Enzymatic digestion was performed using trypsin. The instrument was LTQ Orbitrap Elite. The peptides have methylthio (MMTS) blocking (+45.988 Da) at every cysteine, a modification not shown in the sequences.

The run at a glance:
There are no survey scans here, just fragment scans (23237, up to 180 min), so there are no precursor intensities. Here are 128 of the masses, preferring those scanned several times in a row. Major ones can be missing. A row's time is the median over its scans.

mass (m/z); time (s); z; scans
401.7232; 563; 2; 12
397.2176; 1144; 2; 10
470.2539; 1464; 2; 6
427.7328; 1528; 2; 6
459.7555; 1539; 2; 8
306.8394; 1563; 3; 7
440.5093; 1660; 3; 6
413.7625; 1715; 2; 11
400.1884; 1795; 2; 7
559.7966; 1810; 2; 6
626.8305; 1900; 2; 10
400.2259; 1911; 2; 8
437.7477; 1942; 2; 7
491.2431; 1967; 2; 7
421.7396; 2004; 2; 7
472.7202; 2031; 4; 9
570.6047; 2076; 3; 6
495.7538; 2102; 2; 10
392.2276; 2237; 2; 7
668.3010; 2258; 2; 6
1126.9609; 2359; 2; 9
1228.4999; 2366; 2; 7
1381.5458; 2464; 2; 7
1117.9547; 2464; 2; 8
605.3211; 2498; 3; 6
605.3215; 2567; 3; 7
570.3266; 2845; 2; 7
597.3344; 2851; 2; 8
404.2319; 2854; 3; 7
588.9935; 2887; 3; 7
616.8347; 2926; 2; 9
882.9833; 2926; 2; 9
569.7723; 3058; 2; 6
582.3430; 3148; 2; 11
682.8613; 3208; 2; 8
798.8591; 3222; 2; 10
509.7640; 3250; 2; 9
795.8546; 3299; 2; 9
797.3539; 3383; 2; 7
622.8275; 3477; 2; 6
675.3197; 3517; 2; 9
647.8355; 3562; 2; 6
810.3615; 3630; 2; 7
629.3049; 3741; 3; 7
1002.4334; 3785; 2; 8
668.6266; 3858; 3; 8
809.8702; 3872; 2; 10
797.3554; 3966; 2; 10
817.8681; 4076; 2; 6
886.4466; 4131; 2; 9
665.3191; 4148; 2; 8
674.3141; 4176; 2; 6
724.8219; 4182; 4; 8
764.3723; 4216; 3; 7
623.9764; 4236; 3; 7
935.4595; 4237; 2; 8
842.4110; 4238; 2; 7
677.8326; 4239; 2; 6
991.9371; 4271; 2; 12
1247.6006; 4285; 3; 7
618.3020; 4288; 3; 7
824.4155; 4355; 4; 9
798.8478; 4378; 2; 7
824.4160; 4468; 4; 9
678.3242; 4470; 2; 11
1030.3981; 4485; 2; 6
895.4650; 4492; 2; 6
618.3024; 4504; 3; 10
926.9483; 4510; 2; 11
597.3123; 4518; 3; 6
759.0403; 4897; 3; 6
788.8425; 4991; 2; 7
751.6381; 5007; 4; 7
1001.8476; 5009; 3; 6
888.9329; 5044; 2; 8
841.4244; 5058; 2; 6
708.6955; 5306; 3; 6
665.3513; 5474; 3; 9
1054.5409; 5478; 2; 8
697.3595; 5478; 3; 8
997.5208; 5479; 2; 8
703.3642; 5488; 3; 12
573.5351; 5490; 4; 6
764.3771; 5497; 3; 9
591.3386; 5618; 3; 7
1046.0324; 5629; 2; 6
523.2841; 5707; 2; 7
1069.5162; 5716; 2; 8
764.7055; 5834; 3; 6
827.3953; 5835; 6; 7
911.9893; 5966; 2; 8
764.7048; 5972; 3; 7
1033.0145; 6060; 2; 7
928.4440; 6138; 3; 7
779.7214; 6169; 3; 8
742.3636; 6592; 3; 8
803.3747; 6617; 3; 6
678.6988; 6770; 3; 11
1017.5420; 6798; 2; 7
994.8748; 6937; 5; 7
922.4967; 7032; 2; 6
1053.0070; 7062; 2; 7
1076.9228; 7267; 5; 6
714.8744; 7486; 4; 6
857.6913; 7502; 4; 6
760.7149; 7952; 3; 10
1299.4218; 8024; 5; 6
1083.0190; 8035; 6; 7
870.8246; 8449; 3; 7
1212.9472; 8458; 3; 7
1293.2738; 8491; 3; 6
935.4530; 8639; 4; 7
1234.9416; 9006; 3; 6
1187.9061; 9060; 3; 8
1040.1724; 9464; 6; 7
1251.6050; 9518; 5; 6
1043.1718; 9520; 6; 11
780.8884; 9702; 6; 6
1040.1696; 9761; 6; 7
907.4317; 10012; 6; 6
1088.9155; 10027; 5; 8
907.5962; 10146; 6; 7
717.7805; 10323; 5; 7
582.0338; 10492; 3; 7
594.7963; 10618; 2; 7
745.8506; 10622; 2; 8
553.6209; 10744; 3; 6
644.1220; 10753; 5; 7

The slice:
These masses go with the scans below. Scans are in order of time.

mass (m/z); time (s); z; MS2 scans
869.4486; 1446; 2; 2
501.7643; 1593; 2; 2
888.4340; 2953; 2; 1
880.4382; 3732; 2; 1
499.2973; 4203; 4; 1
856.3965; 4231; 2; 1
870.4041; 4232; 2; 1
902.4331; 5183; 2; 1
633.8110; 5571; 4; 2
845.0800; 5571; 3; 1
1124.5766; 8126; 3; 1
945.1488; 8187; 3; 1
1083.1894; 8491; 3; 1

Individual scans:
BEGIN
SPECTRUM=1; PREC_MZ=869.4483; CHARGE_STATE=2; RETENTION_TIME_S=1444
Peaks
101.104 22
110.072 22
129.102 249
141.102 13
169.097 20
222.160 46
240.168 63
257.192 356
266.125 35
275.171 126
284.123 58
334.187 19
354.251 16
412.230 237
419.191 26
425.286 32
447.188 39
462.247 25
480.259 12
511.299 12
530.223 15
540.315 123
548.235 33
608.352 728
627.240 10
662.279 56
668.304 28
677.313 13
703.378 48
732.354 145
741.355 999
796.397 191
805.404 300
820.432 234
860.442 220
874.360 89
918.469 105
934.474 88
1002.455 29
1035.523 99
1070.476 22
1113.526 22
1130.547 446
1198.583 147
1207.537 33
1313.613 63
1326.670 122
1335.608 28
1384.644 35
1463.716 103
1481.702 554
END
ID: unidentified

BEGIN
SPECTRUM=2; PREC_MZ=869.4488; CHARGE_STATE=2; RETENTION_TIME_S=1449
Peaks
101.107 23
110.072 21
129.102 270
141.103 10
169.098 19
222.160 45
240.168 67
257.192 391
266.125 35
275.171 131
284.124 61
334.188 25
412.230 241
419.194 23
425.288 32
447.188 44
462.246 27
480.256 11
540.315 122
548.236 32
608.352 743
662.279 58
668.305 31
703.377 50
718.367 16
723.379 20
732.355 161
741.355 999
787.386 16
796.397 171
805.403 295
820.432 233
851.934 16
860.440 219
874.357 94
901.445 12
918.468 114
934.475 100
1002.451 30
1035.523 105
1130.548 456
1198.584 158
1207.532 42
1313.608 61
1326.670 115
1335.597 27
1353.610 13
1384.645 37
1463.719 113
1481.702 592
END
ID: unknown

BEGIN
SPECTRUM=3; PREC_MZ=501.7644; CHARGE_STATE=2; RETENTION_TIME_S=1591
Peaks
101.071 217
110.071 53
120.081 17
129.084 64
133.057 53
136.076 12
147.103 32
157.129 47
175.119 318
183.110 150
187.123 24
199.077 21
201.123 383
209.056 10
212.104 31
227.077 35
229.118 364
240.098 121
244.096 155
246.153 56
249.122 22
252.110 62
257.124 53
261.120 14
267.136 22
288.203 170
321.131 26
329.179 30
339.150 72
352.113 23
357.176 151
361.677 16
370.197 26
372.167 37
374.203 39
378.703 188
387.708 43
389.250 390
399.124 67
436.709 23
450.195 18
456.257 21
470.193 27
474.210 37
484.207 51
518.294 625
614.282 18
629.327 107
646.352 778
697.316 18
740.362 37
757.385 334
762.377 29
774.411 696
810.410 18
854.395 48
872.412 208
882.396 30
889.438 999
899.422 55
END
ID: LDQQETLR (confidence 0.99)
Marked peaks:
- y7, 889.44
- y5, 646.35
- y6, 774.41
- y4, 518.29
- y3, 389.25
- a2, 201.12
- b2, 229.12
- y6-NH3, 757.39
- y1, 175.12
- imm Q, 101.07
- y7-NH3, 872.41
- y6-H2O^2+, 378.70
- y2, 288.20
- b3, 357.18
- y5-NH3, 629.33
- int. QQ, 257.12
- y6^2+, 387.71
- a3, 329.18
- y7-NH3^2+, 436.71
- b6-H2O, 697.32
- b5, 614.28

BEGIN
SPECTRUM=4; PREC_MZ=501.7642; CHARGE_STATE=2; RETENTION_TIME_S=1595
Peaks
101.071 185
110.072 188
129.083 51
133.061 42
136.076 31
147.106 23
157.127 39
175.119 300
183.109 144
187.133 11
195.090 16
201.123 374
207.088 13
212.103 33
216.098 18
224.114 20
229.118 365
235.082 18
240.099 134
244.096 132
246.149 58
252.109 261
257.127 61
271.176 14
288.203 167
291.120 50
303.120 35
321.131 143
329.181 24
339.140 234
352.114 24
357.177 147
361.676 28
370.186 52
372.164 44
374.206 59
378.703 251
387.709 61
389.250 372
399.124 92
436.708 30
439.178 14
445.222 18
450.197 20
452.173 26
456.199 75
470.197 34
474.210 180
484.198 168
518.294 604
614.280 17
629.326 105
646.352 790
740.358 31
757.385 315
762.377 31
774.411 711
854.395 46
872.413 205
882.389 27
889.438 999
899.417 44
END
The same precursor as scan 3 and at about the same time. Recurring here: that scan's y1, y2, y3, y4, y5, y6, y6^2+ and y7.
ID: LDQQETLR (confidence 0.99)
Marked peaks:
- y7, 889.44
- y5, 646.35
- y6, 774.41
- y4, 518.29
- a2, 201.12
- y3, 389.25
- b2, 229.12
- y6-NH3, 757.39
- y1, 175.12
- y6-H2O^2+, 378.70
- y7-NH3, 872.41
- imm Q, 101.07
- y2, 288.20
- b3, 357.18
- y5-NH3, 629.33
- int. QQ, 257.13
- y6^2+, 387.71
- y7-NH3^2+, 436.71
- a3, 329.18
- y7^2+, 445.22
- b5, 614.28
- y2-NH3, 271.18

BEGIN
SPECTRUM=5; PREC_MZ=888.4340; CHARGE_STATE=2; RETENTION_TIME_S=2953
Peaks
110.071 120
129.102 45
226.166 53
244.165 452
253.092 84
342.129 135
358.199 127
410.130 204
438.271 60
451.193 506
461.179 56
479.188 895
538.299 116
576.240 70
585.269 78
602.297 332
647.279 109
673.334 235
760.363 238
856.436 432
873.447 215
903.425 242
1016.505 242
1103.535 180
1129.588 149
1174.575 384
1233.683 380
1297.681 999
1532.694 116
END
ID: PEDHPALLTEAPM(ox)NPK (confidence 0.85); or PEDHPALLTEAP(ox)MNPK (confidence 0.15)
Marked peaks for the first candidate:
- y12, 1297.68
- b4, 479.19
- a4, 451.19
- y2, 244.17
- precursor-CH4SO^2+, 856.44
- b11, 1174.58
- y12-CH4SO, 1233.68
- y5, 602.30
- y8, 903.43
- y9, 1016.51
- b7, 760.36
- y6, 673.33
- b8, 873.45
- b10, 1103.54
- y10, 1129.59
- b3, 342.13
- imm H, 110.07
- y5-CH4SO, 538.30
- b14, 1532.69
- b6, 647.28
- int. DH, 253.09
- y5-NH3, 585.27
- b5, 576.24
- b4-H2O, 461.18
- y1-H2O, 129.10

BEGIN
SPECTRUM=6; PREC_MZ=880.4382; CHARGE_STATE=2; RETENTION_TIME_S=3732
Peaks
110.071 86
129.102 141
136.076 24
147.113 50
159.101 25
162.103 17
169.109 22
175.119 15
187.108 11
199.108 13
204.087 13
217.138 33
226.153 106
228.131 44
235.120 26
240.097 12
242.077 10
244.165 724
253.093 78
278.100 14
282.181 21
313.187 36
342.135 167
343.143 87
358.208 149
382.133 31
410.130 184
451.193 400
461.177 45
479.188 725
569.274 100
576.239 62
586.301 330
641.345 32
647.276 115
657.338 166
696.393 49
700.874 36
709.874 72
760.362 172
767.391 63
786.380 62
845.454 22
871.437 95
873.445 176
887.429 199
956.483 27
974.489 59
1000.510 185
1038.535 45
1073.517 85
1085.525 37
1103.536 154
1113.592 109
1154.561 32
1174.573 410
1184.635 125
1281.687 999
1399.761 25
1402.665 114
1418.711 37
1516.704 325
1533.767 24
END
Against scan 5, this peptide measures about 15.99 Da lighter. Shared peaks include that scan's b4, b5, b6, b7, b8, b10, b11 and y2. Moved by the same mass: scan 5's b14 to 1516.70, y5 to 586.30, y6 to 657.34, y8 to 887.43, y9 to 1000.51.
ID: PEDHPALLTEAPMNPK (confidence 0.99)
Marked peaks:
- y12, 1281.69
- b4, 479.19
- y2, 244.17
- b11, 1174.57
- a4, 451.19
- y5, 586.30
- b14, 1516.70
- y8, 887.43
- y9, 1000.51
- b8, 873.45
- b7, 760.36
- y6, 657.34
- b10, 1103.54
- y3, 358.21
- y1-H2O, 129.10
- y11, 1184.64
- b6, 647.28
- b13, 1402.67
- y10, 1113.59
- y2-H2O, 226.15
- y5-NH3, 569.27
- precursor-H2O^2+, 871.44
- int. PMN, 343.14
- imm H, 110.07
- int. DH, 253.09
- y13^2+, 709.87
- y14^2+, 767.39
- b5, 576.24
- y7, 786.38
- b9, 974.49
- y1, 147.11
- b4-H2O, 461.18
- b10-H2O, 1085.53
- y13-H2O^2+, 700.87
- y12^2+, 641.35
- int. EDH, 382.13
- b9-H2O, 956.48
- int. HP, 235.12
- y14, 1533.77
- a8, 845.45
- int. PAL, 282.18
- a2, 199.11

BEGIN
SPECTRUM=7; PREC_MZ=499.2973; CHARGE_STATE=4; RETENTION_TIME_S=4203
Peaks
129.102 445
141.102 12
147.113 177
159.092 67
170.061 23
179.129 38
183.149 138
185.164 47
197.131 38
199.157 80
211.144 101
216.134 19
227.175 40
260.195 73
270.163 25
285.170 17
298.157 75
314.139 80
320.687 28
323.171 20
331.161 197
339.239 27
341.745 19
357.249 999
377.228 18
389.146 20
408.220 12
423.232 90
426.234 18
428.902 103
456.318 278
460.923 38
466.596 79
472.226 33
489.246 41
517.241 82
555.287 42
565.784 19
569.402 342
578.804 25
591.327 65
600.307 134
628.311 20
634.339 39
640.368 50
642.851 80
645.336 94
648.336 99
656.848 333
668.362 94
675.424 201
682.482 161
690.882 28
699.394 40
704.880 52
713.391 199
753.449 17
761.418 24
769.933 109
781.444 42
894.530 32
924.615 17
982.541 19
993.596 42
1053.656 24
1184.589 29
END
ID: KSDWKPAKEEIILVPLK (confidence 0.99)
Marked peaks:
- y3, 357.25
- y1-H2O, 129.10
- y5, 569.40
- b11^2+, 656.85
- y4, 456.32
- y12^2+, 675.42
- b12^2+, 713.39
- b3, 331.16
- y1, 147.11
- y6, 682.48
- int. PL-CO, 183.15
- b10^2+, 600.31
- b13^2+, 769.93
- int. PL, 211.14
- b11-NH3^2+, 648.34
- b5, 645.34
- int. PAKEEI, 668.36
- b4, 517.24
- y2, 260.20
- imm W, 159.09
- b12-NH3^2+, 704.88
- a4, 489.25
- int. II, 227.18
- y3^2+, 179.13
- y3-H2O, 339.24
- y9, 1053.66
- b13-NH3^2+, 761.42
- b5^2+, 323.17
- b5-NH3, 628.31
- int. SDW, 389.15
- b2, 216.13
- y6^2+, 341.75
- int. PAKE, 426.23
- y8, 924.62

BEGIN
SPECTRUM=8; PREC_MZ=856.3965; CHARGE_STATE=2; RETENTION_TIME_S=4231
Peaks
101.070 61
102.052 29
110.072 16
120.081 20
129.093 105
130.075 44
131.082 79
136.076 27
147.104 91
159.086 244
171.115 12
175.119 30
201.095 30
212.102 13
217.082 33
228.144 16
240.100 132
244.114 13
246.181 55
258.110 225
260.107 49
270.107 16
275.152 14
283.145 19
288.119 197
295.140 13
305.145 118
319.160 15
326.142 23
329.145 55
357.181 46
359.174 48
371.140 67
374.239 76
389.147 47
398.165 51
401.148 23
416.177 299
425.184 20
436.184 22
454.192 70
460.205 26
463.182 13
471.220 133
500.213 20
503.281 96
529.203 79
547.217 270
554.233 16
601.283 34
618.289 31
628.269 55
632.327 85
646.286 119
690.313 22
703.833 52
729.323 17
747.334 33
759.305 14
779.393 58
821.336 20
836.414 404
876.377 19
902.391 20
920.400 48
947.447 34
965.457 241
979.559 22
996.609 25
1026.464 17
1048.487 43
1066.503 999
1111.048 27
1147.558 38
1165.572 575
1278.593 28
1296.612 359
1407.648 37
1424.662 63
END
ID: SAEQMVTEGFEEQVK (confidence 0.99)
Marked peaks:
- y9, 1066.50
- y10, 1165.57
- y7, 836.41
- y11, 1296.61
- b4, 416.18
- b5, 547.22
- y8, 965.46
- int. EQ, 258.11
- b3, 288.12
- int. EQ-H2O, 240.10
- b6, 646.29
- y4, 503.28
- y5, 632.33
- a2, 131.08
- b5-H2O, 529.20
- y3, 374.24
- int. EQM-H2O, 371.14
- y12, 1424.66
- imm Q, 101.07
- y6, 779.39
- y2, 246.18
- b6-H2O, 628.27
- int. AEQ, 329.15
- y12-H2O^2+, 703.83
- b4-H2O, 398.17
- int. QM, 260.11
- int. QMV, 359.17
- int. EQM, 389.15
- y9-H2O, 1048.49
- y10-H2O, 1147.56
- y12-NH3, 1407.65
- y8-H2O, 947.45
- b7, 747.33
- a6, 618.29
- y11-H2O, 1278.59
- imm F, 120.08
- b8, 876.38
- b7-H2O, 729.32
- b3-H2O, 270.11
- int. EGFE, 463.18

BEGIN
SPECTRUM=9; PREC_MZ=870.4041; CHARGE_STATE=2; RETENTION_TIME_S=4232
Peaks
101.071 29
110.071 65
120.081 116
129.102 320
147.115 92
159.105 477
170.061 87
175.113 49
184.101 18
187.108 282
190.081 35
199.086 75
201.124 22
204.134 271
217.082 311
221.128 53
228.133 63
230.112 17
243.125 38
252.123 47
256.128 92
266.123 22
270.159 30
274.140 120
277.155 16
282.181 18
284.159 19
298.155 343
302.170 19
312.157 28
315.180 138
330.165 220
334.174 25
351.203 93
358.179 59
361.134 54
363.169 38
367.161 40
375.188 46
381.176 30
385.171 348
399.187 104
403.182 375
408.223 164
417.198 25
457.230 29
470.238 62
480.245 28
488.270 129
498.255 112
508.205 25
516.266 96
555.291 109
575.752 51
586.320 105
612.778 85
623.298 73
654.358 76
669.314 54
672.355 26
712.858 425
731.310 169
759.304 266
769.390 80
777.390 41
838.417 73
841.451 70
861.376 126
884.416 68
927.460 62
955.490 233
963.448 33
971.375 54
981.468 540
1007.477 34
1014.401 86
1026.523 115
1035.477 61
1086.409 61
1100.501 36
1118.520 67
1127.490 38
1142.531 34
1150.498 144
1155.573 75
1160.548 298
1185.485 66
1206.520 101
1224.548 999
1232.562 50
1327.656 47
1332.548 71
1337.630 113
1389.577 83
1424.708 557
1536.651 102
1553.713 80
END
ID: TGSDFNHPN(deam)DVFGFGK (confidence 0.90)
Marked peaks:
- y9, 981.47
- y1-H2O, 129.10
- y2-NH3, 187.11
- y2, 204.13
- b7, 759.30
- a7, 731.31
- y4, 408.22
- precursor-H2O^2+, 861.38
- imm F, 120.08
- y5, 555.29
- b14, 1536.65
- y3, 351.20
- y1, 147.12
- b13, 1389.58
- y7, 769.39
- y6, 654.36
- b12, 1332.55
- y8, 884.42
- y10, 1118.52
- b11, 1185.49
- imm H, 110.07
- b10, 1086.41
- b9, 971.38
- b4, 361.13
- y11, 1232.56
- y10-H2O, 1100.50
- y9-H2O, 963.45
- b5, 508.21
- y3-NH3, 334.17

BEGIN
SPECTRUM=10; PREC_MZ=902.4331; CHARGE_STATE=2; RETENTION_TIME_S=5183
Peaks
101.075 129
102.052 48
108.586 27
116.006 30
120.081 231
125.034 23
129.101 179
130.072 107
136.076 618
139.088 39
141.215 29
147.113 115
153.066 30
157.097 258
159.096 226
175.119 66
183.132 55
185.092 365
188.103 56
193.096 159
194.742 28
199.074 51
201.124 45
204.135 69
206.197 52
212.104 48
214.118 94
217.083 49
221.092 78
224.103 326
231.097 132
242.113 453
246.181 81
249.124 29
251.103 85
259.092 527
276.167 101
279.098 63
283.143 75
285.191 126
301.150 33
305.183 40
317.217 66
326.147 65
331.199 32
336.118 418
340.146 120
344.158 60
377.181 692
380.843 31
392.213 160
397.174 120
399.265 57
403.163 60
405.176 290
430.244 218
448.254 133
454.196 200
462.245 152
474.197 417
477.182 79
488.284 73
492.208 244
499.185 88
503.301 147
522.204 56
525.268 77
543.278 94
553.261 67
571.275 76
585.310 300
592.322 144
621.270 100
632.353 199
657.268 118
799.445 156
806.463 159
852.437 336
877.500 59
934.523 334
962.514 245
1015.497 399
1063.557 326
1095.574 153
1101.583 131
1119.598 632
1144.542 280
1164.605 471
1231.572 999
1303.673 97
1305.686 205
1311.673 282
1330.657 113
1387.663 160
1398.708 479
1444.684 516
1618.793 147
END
ID: EEVGGVSEYGYGLWTR isolated at M+2 (confidence 0.90)
Marked peaks:
- y10, 1231.57
- imm Y, 136.08
- b2, 259.09
- y13, 1444.68
- y8, 1015.50
- y7, 852.44
- y9, 1144.54
- b5-H2O, 454.20
- y5, 632.35
- y12, 1387.66
- y3, 462.25
- a2, 231.10
- b4-H2O, 397.17
- b3-H2O, 340.15
- y2, 276.17
- int. VGG, 214.12
- a6, 543.28
- b6, 571.28
- b6-H2O, 553.26
- y1, 175.12
- int. GGVS, 301.15

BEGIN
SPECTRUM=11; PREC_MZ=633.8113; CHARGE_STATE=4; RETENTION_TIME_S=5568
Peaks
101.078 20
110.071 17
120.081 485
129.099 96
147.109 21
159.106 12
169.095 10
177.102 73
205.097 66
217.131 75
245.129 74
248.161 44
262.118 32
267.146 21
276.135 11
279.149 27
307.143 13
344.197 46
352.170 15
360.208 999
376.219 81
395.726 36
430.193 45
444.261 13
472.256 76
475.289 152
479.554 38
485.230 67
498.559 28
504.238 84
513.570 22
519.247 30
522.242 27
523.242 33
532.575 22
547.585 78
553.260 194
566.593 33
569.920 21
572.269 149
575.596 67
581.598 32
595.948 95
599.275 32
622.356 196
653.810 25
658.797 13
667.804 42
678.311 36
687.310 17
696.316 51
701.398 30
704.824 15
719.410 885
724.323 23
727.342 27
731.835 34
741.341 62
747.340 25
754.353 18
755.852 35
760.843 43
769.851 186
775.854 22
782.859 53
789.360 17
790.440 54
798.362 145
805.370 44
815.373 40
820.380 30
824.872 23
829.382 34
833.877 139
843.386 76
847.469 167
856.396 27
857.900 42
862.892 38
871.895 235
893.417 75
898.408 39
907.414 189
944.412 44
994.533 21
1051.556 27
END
ID: KGEDFTHEKDFFGFGAPFVQTK (confidence 0.99)
Marked peaks:
- y6^2+, 360.21
- y6, 719.41
- imm F, 120.08
- b15^2+, 871.90
- y5, 622.36
- b16^2+, 907.41
- b13^2+, 769.85
- y8, 847.47
- y4, 475.29
- y3, 376.22
- int. PFVQ, 472.26
- b14^2+, 843.39
- int. PF, 245.13
- int. FG-CO, 177.10
- int. FG, 205.10
- b12^2+, 741.34
- y7, 790.44
- int. PFV, 344.20
- b4, 430.19
- y2, 248.16
- b8, 944.41
- b13-H2O^2+, 760.84
- b11^2+, 667.80
- b7, 815.37
- b16-H2O^2+, 898.41
- b15-H2O^2+, 862.89
- b6, 678.31
- y7^2+, 395.73
- b15^3+, 581.60
- int. GFG, 262.12
- y6-H2O, 701.40
- y10, 1051.56
- b13^3+, 513.57
- y9, 994.53
- imm H, 110.07
- b11-H2O^2+, 658.80
- int. FGA, 276.14
- b2-NH3, 169.10

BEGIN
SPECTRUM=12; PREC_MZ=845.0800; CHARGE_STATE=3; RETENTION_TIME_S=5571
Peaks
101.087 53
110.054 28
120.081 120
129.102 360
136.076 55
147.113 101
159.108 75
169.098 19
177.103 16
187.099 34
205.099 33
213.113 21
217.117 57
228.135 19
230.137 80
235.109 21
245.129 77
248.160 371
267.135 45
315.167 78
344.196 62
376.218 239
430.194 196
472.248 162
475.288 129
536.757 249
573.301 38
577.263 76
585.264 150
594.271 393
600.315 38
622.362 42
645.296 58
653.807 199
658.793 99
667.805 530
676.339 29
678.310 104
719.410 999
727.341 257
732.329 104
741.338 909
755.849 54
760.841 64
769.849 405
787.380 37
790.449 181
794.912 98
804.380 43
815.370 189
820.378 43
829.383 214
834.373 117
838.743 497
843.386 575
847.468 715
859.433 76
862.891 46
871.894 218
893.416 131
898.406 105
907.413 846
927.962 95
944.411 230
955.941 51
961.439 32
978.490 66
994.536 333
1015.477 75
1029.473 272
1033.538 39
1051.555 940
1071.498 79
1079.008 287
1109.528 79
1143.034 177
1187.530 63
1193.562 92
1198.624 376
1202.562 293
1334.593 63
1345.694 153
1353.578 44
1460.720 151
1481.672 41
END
ID: KGEDFTHEKDFFGFGAPFVQTK isolated at M+1 (confidence 0.99)
Marked peaks:
- y6, 719.41
- y10, 1051.56
- b12^2+, 741.34
- b16^2+, 907.41
- y8, 847.47
- b14^2+, 843.39
- b11^2+, 667.81
- precursor-H2O^3+, 838.74
- b13^2+, 769.85
- b10^2+, 594.27
- y11, 1198.62
- y2, 248.16
- y1-H2O, 129.10
- y9, 994.54
- y21^2+, 1202.56
- b19^2+, 1079.01
- b18^2+, 1029.47
- b9^2+, 536.76
- y3, 376.22
- b8, 944.41
- b15^2+, 871.89
- b4, 430.19
- b7, 815.37
- y7, 790.45
- b20^2+, 1143.03
- y12, 1345.69
- y13, 1460.72
- b10-H2O^2+, 585.26
- y4, 475.29
- imm F, 120.08
- b14-H2O^2+, 834.37
- b16-H2O^2+, 898.41
- b6, 678.31
- b12-H2O^2+, 732.33
- y1, 147.11
- b11-H2O^2+, 658.79
- y14^2+, 794.91
- y16^2+, 927.96
- b21^2+, 1193.56
- y19^2+, 1109.53
- b3, 315.17
- int. PF, 245.13
- y15^2+, 859.43
- b5, 577.26
- y17^2+, 978.49
- b13-H2O^2+, 760.84
- b10, 1187.53
- b11, 1334.59
- int. PFV, 344.20
- b17^2+, 955.94
- b15-H2O^2+, 862.89
- y5, 622.36
- b12, 1481.67
- y10-H2O, 1033.54
- int. PFVQT, 573.30
- int. FG, 205.10
- b2-NH3, 169.10
- int. VQ, 228.14
- int. FG-CO, 177.10

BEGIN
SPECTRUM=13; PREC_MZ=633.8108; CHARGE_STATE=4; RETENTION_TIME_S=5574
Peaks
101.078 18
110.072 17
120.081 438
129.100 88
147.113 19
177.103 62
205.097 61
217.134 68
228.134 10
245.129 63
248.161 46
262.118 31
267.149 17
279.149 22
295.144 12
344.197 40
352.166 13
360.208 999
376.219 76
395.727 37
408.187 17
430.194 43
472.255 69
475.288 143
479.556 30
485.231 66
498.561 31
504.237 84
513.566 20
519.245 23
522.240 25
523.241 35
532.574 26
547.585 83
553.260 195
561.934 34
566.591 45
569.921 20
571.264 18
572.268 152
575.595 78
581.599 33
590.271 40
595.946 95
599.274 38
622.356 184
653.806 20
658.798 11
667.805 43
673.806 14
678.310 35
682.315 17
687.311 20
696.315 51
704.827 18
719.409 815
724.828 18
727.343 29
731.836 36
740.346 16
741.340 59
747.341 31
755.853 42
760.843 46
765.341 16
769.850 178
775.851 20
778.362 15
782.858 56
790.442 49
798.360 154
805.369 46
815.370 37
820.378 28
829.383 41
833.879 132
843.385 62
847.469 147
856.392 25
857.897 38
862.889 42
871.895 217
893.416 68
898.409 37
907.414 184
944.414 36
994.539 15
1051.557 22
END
The same precursor as scan 11 and at about the same time. Shared peaks include that scan's y5, y6, y6^2+, y7, y7^2+, y8, y9 and y10.
ID: KGEDFTHEKDFFGFGAPFVQTK (confidence 0.99)
Marked peaks:
- y6^2+, 360.21
- y6, 719.41
- imm F, 120.08
- b15^2+, 871.90
- b16^2+, 907.41
- y5, 622.36
- b13^2+, 769.85
- y8, 847.47
- y4, 475.29
- y3, 376.22
- int. PFVQ, 472.26
- int. PF-CO, 217.13
- int. PF, 245.13
- int. FG-CO, 177.10
- b14^2+, 843.39
- int. FG, 205.10
- b12^2+, 741.34
- y7, 790.44
- b13-H2O^2+, 760.84
- y2, 248.16
- b4, 430.19
- b11^2+, 667.81
- b15-H2O^2+, 862.89
- int. PFV, 344.20
- b16-H2O^2+, 898.41
- y7^2+, 395.73
- b7, 815.37
- b8, 944.41
- b6, 678.31
- b15^3+, 581.60
- int. GFG, 262.12
- y10, 1051.56
- b13^3+, 513.57
- y1, 147.11
- b7^2+, 408.19
- int. FF-CO, 267.15
- imm H, 110.07
- y9, 994.54
- int. FFG, 352.17
- int. FF, 295.14
- b11-H2O^2+, 658.80
- int. VQ, 228.13

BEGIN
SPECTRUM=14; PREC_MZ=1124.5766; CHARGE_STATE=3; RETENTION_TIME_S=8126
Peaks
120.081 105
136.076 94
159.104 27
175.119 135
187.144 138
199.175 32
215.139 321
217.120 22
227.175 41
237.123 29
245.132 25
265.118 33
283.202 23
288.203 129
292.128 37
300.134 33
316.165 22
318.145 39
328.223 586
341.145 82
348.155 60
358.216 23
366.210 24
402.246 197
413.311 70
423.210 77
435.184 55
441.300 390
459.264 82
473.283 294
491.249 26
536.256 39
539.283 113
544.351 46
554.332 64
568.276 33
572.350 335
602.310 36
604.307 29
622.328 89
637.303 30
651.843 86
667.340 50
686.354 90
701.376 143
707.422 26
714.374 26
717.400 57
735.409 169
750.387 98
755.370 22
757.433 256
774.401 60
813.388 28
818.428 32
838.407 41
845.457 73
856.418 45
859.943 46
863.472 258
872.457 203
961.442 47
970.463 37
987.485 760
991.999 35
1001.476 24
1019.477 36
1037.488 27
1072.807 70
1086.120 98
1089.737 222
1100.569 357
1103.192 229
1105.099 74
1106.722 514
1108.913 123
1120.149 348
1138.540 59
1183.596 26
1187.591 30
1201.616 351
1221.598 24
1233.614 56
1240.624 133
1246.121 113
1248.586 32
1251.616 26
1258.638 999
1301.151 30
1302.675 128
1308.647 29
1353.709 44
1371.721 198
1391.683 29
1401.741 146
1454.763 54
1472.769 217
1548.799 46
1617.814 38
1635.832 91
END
ID: TLLIMYQPNEVVFSTYTLGTIDDGQVANIR (confidence 0.99)
Marked peaks:
- y12, 1258.64
- y9, 987.49
- b3, 328.22
- y10, 1100.57
- y11, 1201.62
- b5, 572.35
- b2, 215.14
- y4, 473.28
- b7, 863.47
- y7, 757.43
- y14, 1472.77
- y8, 872.46
- y13, 1371.72
- y3, 402.25
- b6, 735.41
- b12, 1401.74
- a2, 187.14
- y1, 175.12
- y12-H2O, 1240.62
- y2, 288.20
- b11, 1302.68
- y23-H2O^2+, 1246.12
- int. PNEVV, 539.28
- imm F, 120.08
- imm Y, 136.08
- b14, 1635.83
- int. PNEVVF, 686.35
- int. PNE, 341.15
- b7-H2O, 845.46
- b5-H2O, 554.33
- b6-H2O, 717.40
- y14-H2O, 1454.76
- y16-H2O^2+, 859.94
- a5, 544.35
- b13, 1548.80
- y13-H2O, 1353.71
- int. LL, 227.18
- int. IMYQ, 536.26
- int. YQ, 292.13
- y9-NH3, 970.46
- int. TY, 265.12
- y15^2+, 818.43
- int. TY-CO, 237.12
- y25-H2O^2+, 1391.68
- y11-H2O, 1183.60
- int. IM, 245.13
- int. LIM, 358.22

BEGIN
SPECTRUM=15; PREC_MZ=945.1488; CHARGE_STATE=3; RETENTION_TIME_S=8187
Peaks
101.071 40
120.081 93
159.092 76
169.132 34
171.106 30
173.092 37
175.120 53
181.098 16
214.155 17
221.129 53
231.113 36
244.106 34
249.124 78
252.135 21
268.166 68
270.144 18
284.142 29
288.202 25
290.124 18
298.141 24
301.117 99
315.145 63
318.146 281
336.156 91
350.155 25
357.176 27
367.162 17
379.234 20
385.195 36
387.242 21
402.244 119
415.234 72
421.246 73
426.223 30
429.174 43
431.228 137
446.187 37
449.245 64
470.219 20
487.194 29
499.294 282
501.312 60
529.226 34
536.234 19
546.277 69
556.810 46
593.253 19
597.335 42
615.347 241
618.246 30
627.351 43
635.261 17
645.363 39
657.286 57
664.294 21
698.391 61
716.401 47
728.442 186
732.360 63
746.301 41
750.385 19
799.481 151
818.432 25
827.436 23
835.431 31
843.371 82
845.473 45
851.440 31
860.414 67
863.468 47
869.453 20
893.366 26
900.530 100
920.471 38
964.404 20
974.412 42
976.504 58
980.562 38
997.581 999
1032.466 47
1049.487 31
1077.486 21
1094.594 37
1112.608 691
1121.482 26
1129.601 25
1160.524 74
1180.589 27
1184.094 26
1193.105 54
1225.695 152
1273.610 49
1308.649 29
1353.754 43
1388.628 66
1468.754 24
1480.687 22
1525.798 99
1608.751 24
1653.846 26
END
ID: FTSLPVAFMWQGDQIDPTALNVNLR (confidence 0.99)
Marked peaks:
- y9, 997.58
- y10, 1112.61
- y9^2+, 499.29
- b3-H2O, 318.15
- y6, 728.44
- y11, 1225.70
- y7, 799.48
- b4-H2O, 431.23
- y3, 402.24
- y8, 900.53
- y14, 1525.80
- int. QGD, 301.12
- imm F, 120.08
- b3, 336.16
- b2, 249.12
- imm W, 159.09
- a4, 421.25
- int. PVAF, 415.23
- int. PVAFM, 546.28
- int. PVA, 268.17
- b4, 449.25
- int. PVAFMW, 732.36
- int. WQ, 315.15
- b7-H2O, 698.39
- y4, 501.31
- b9-H2O, 976.50
- y21^2+, 1193.11
- y1, 175.12
- a2, 221.13
- b7, 716.40
- b8, 863.47
- y10^2+, 556.81
- b6-H2O, 627.35
- y12, 1353.75
- int. QGDQ, 429.17
- imm Q, 101.07
- b6, 645.36
- y9-NH3, 980.56
- y16^2+, 920.47
- int. MWQ, 446.19
- y10-H2O, 1094.59
- int. TA, 173.09
- b2-H2O, 231.11
- int. WQGD, 487.19
- b11, 1308.65
- int. DQI, 357.18
- b10, 1180.59
- y15, 1653.85
- y21-H2O^2+, 1184.09
- y15-H2O^2+, 818.43
- int. AFM, 350.16
- y2, 288.20
- b14, 1608.75
- y15^2+, 827.44
- b13, 1480.69
- int. PTA-H2O, 252.14
- int. FMWQ, 593.25
- int. AFMW, 536.23
- int. PTA, 270.14

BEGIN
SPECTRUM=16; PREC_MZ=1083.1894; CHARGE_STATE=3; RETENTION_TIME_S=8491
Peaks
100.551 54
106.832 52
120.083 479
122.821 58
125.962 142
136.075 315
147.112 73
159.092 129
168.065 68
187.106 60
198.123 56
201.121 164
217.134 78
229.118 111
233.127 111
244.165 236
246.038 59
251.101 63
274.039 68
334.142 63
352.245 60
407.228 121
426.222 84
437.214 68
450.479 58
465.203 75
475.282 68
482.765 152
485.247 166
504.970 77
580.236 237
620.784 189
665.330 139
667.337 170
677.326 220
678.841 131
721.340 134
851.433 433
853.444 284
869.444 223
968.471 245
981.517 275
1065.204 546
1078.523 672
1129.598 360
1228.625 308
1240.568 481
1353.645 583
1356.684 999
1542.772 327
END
ID: YPGFN(deam)GQFTQVIYSTSVGAFIDSVDNYKK isolated at M+1 (confidence 0.90)
Marked peaks:
- y12, 1356.68
- b12, 1353.65
- b11, 1240.57
- imm F, 120.08
- y14, 1542.77
- imm Y, 136.08
- y10, 1228.63
- y7, 853.44
- y8, 968.47
- b5, 580.24
- y5, 667.34
- y12^2+, 678.84
- int. ID, 229.12
- a2, 233.13
- y1, 147.11
- int. YS, 251.10
- int. SV, 187.11

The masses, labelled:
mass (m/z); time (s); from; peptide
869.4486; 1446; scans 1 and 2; unassigned
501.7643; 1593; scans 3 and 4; LDQQETLR
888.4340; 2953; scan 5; PEDHPALLTEAPM(ox)NPK (site uncertain)
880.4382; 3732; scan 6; PEDHPALLTEAPMNPK
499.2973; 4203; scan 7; KSDWKPAKEEIILVPLK
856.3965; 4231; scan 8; SAEQMVTEGFEEQVK
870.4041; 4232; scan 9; TGSDFNHPN(deam)DVFGFGK
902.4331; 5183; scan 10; EEVGGVSEYGYGLWTR isolated at M+2
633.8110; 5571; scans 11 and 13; KGEDFTHEKDFFGFGAPFVQTK
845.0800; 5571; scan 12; KGEDFTHEKDFFGFGAPFVQTK isolated at M+1
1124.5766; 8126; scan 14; TLLIMYQPNEVVFSTYTLGTIDDGQVANIR
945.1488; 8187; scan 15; FTSLPVAFMWQGDQIDPTALNVNLR
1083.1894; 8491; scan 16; YPGFN(deam)GQFTQVIYSTSVGAFIDSVDNYKK isolated at M+1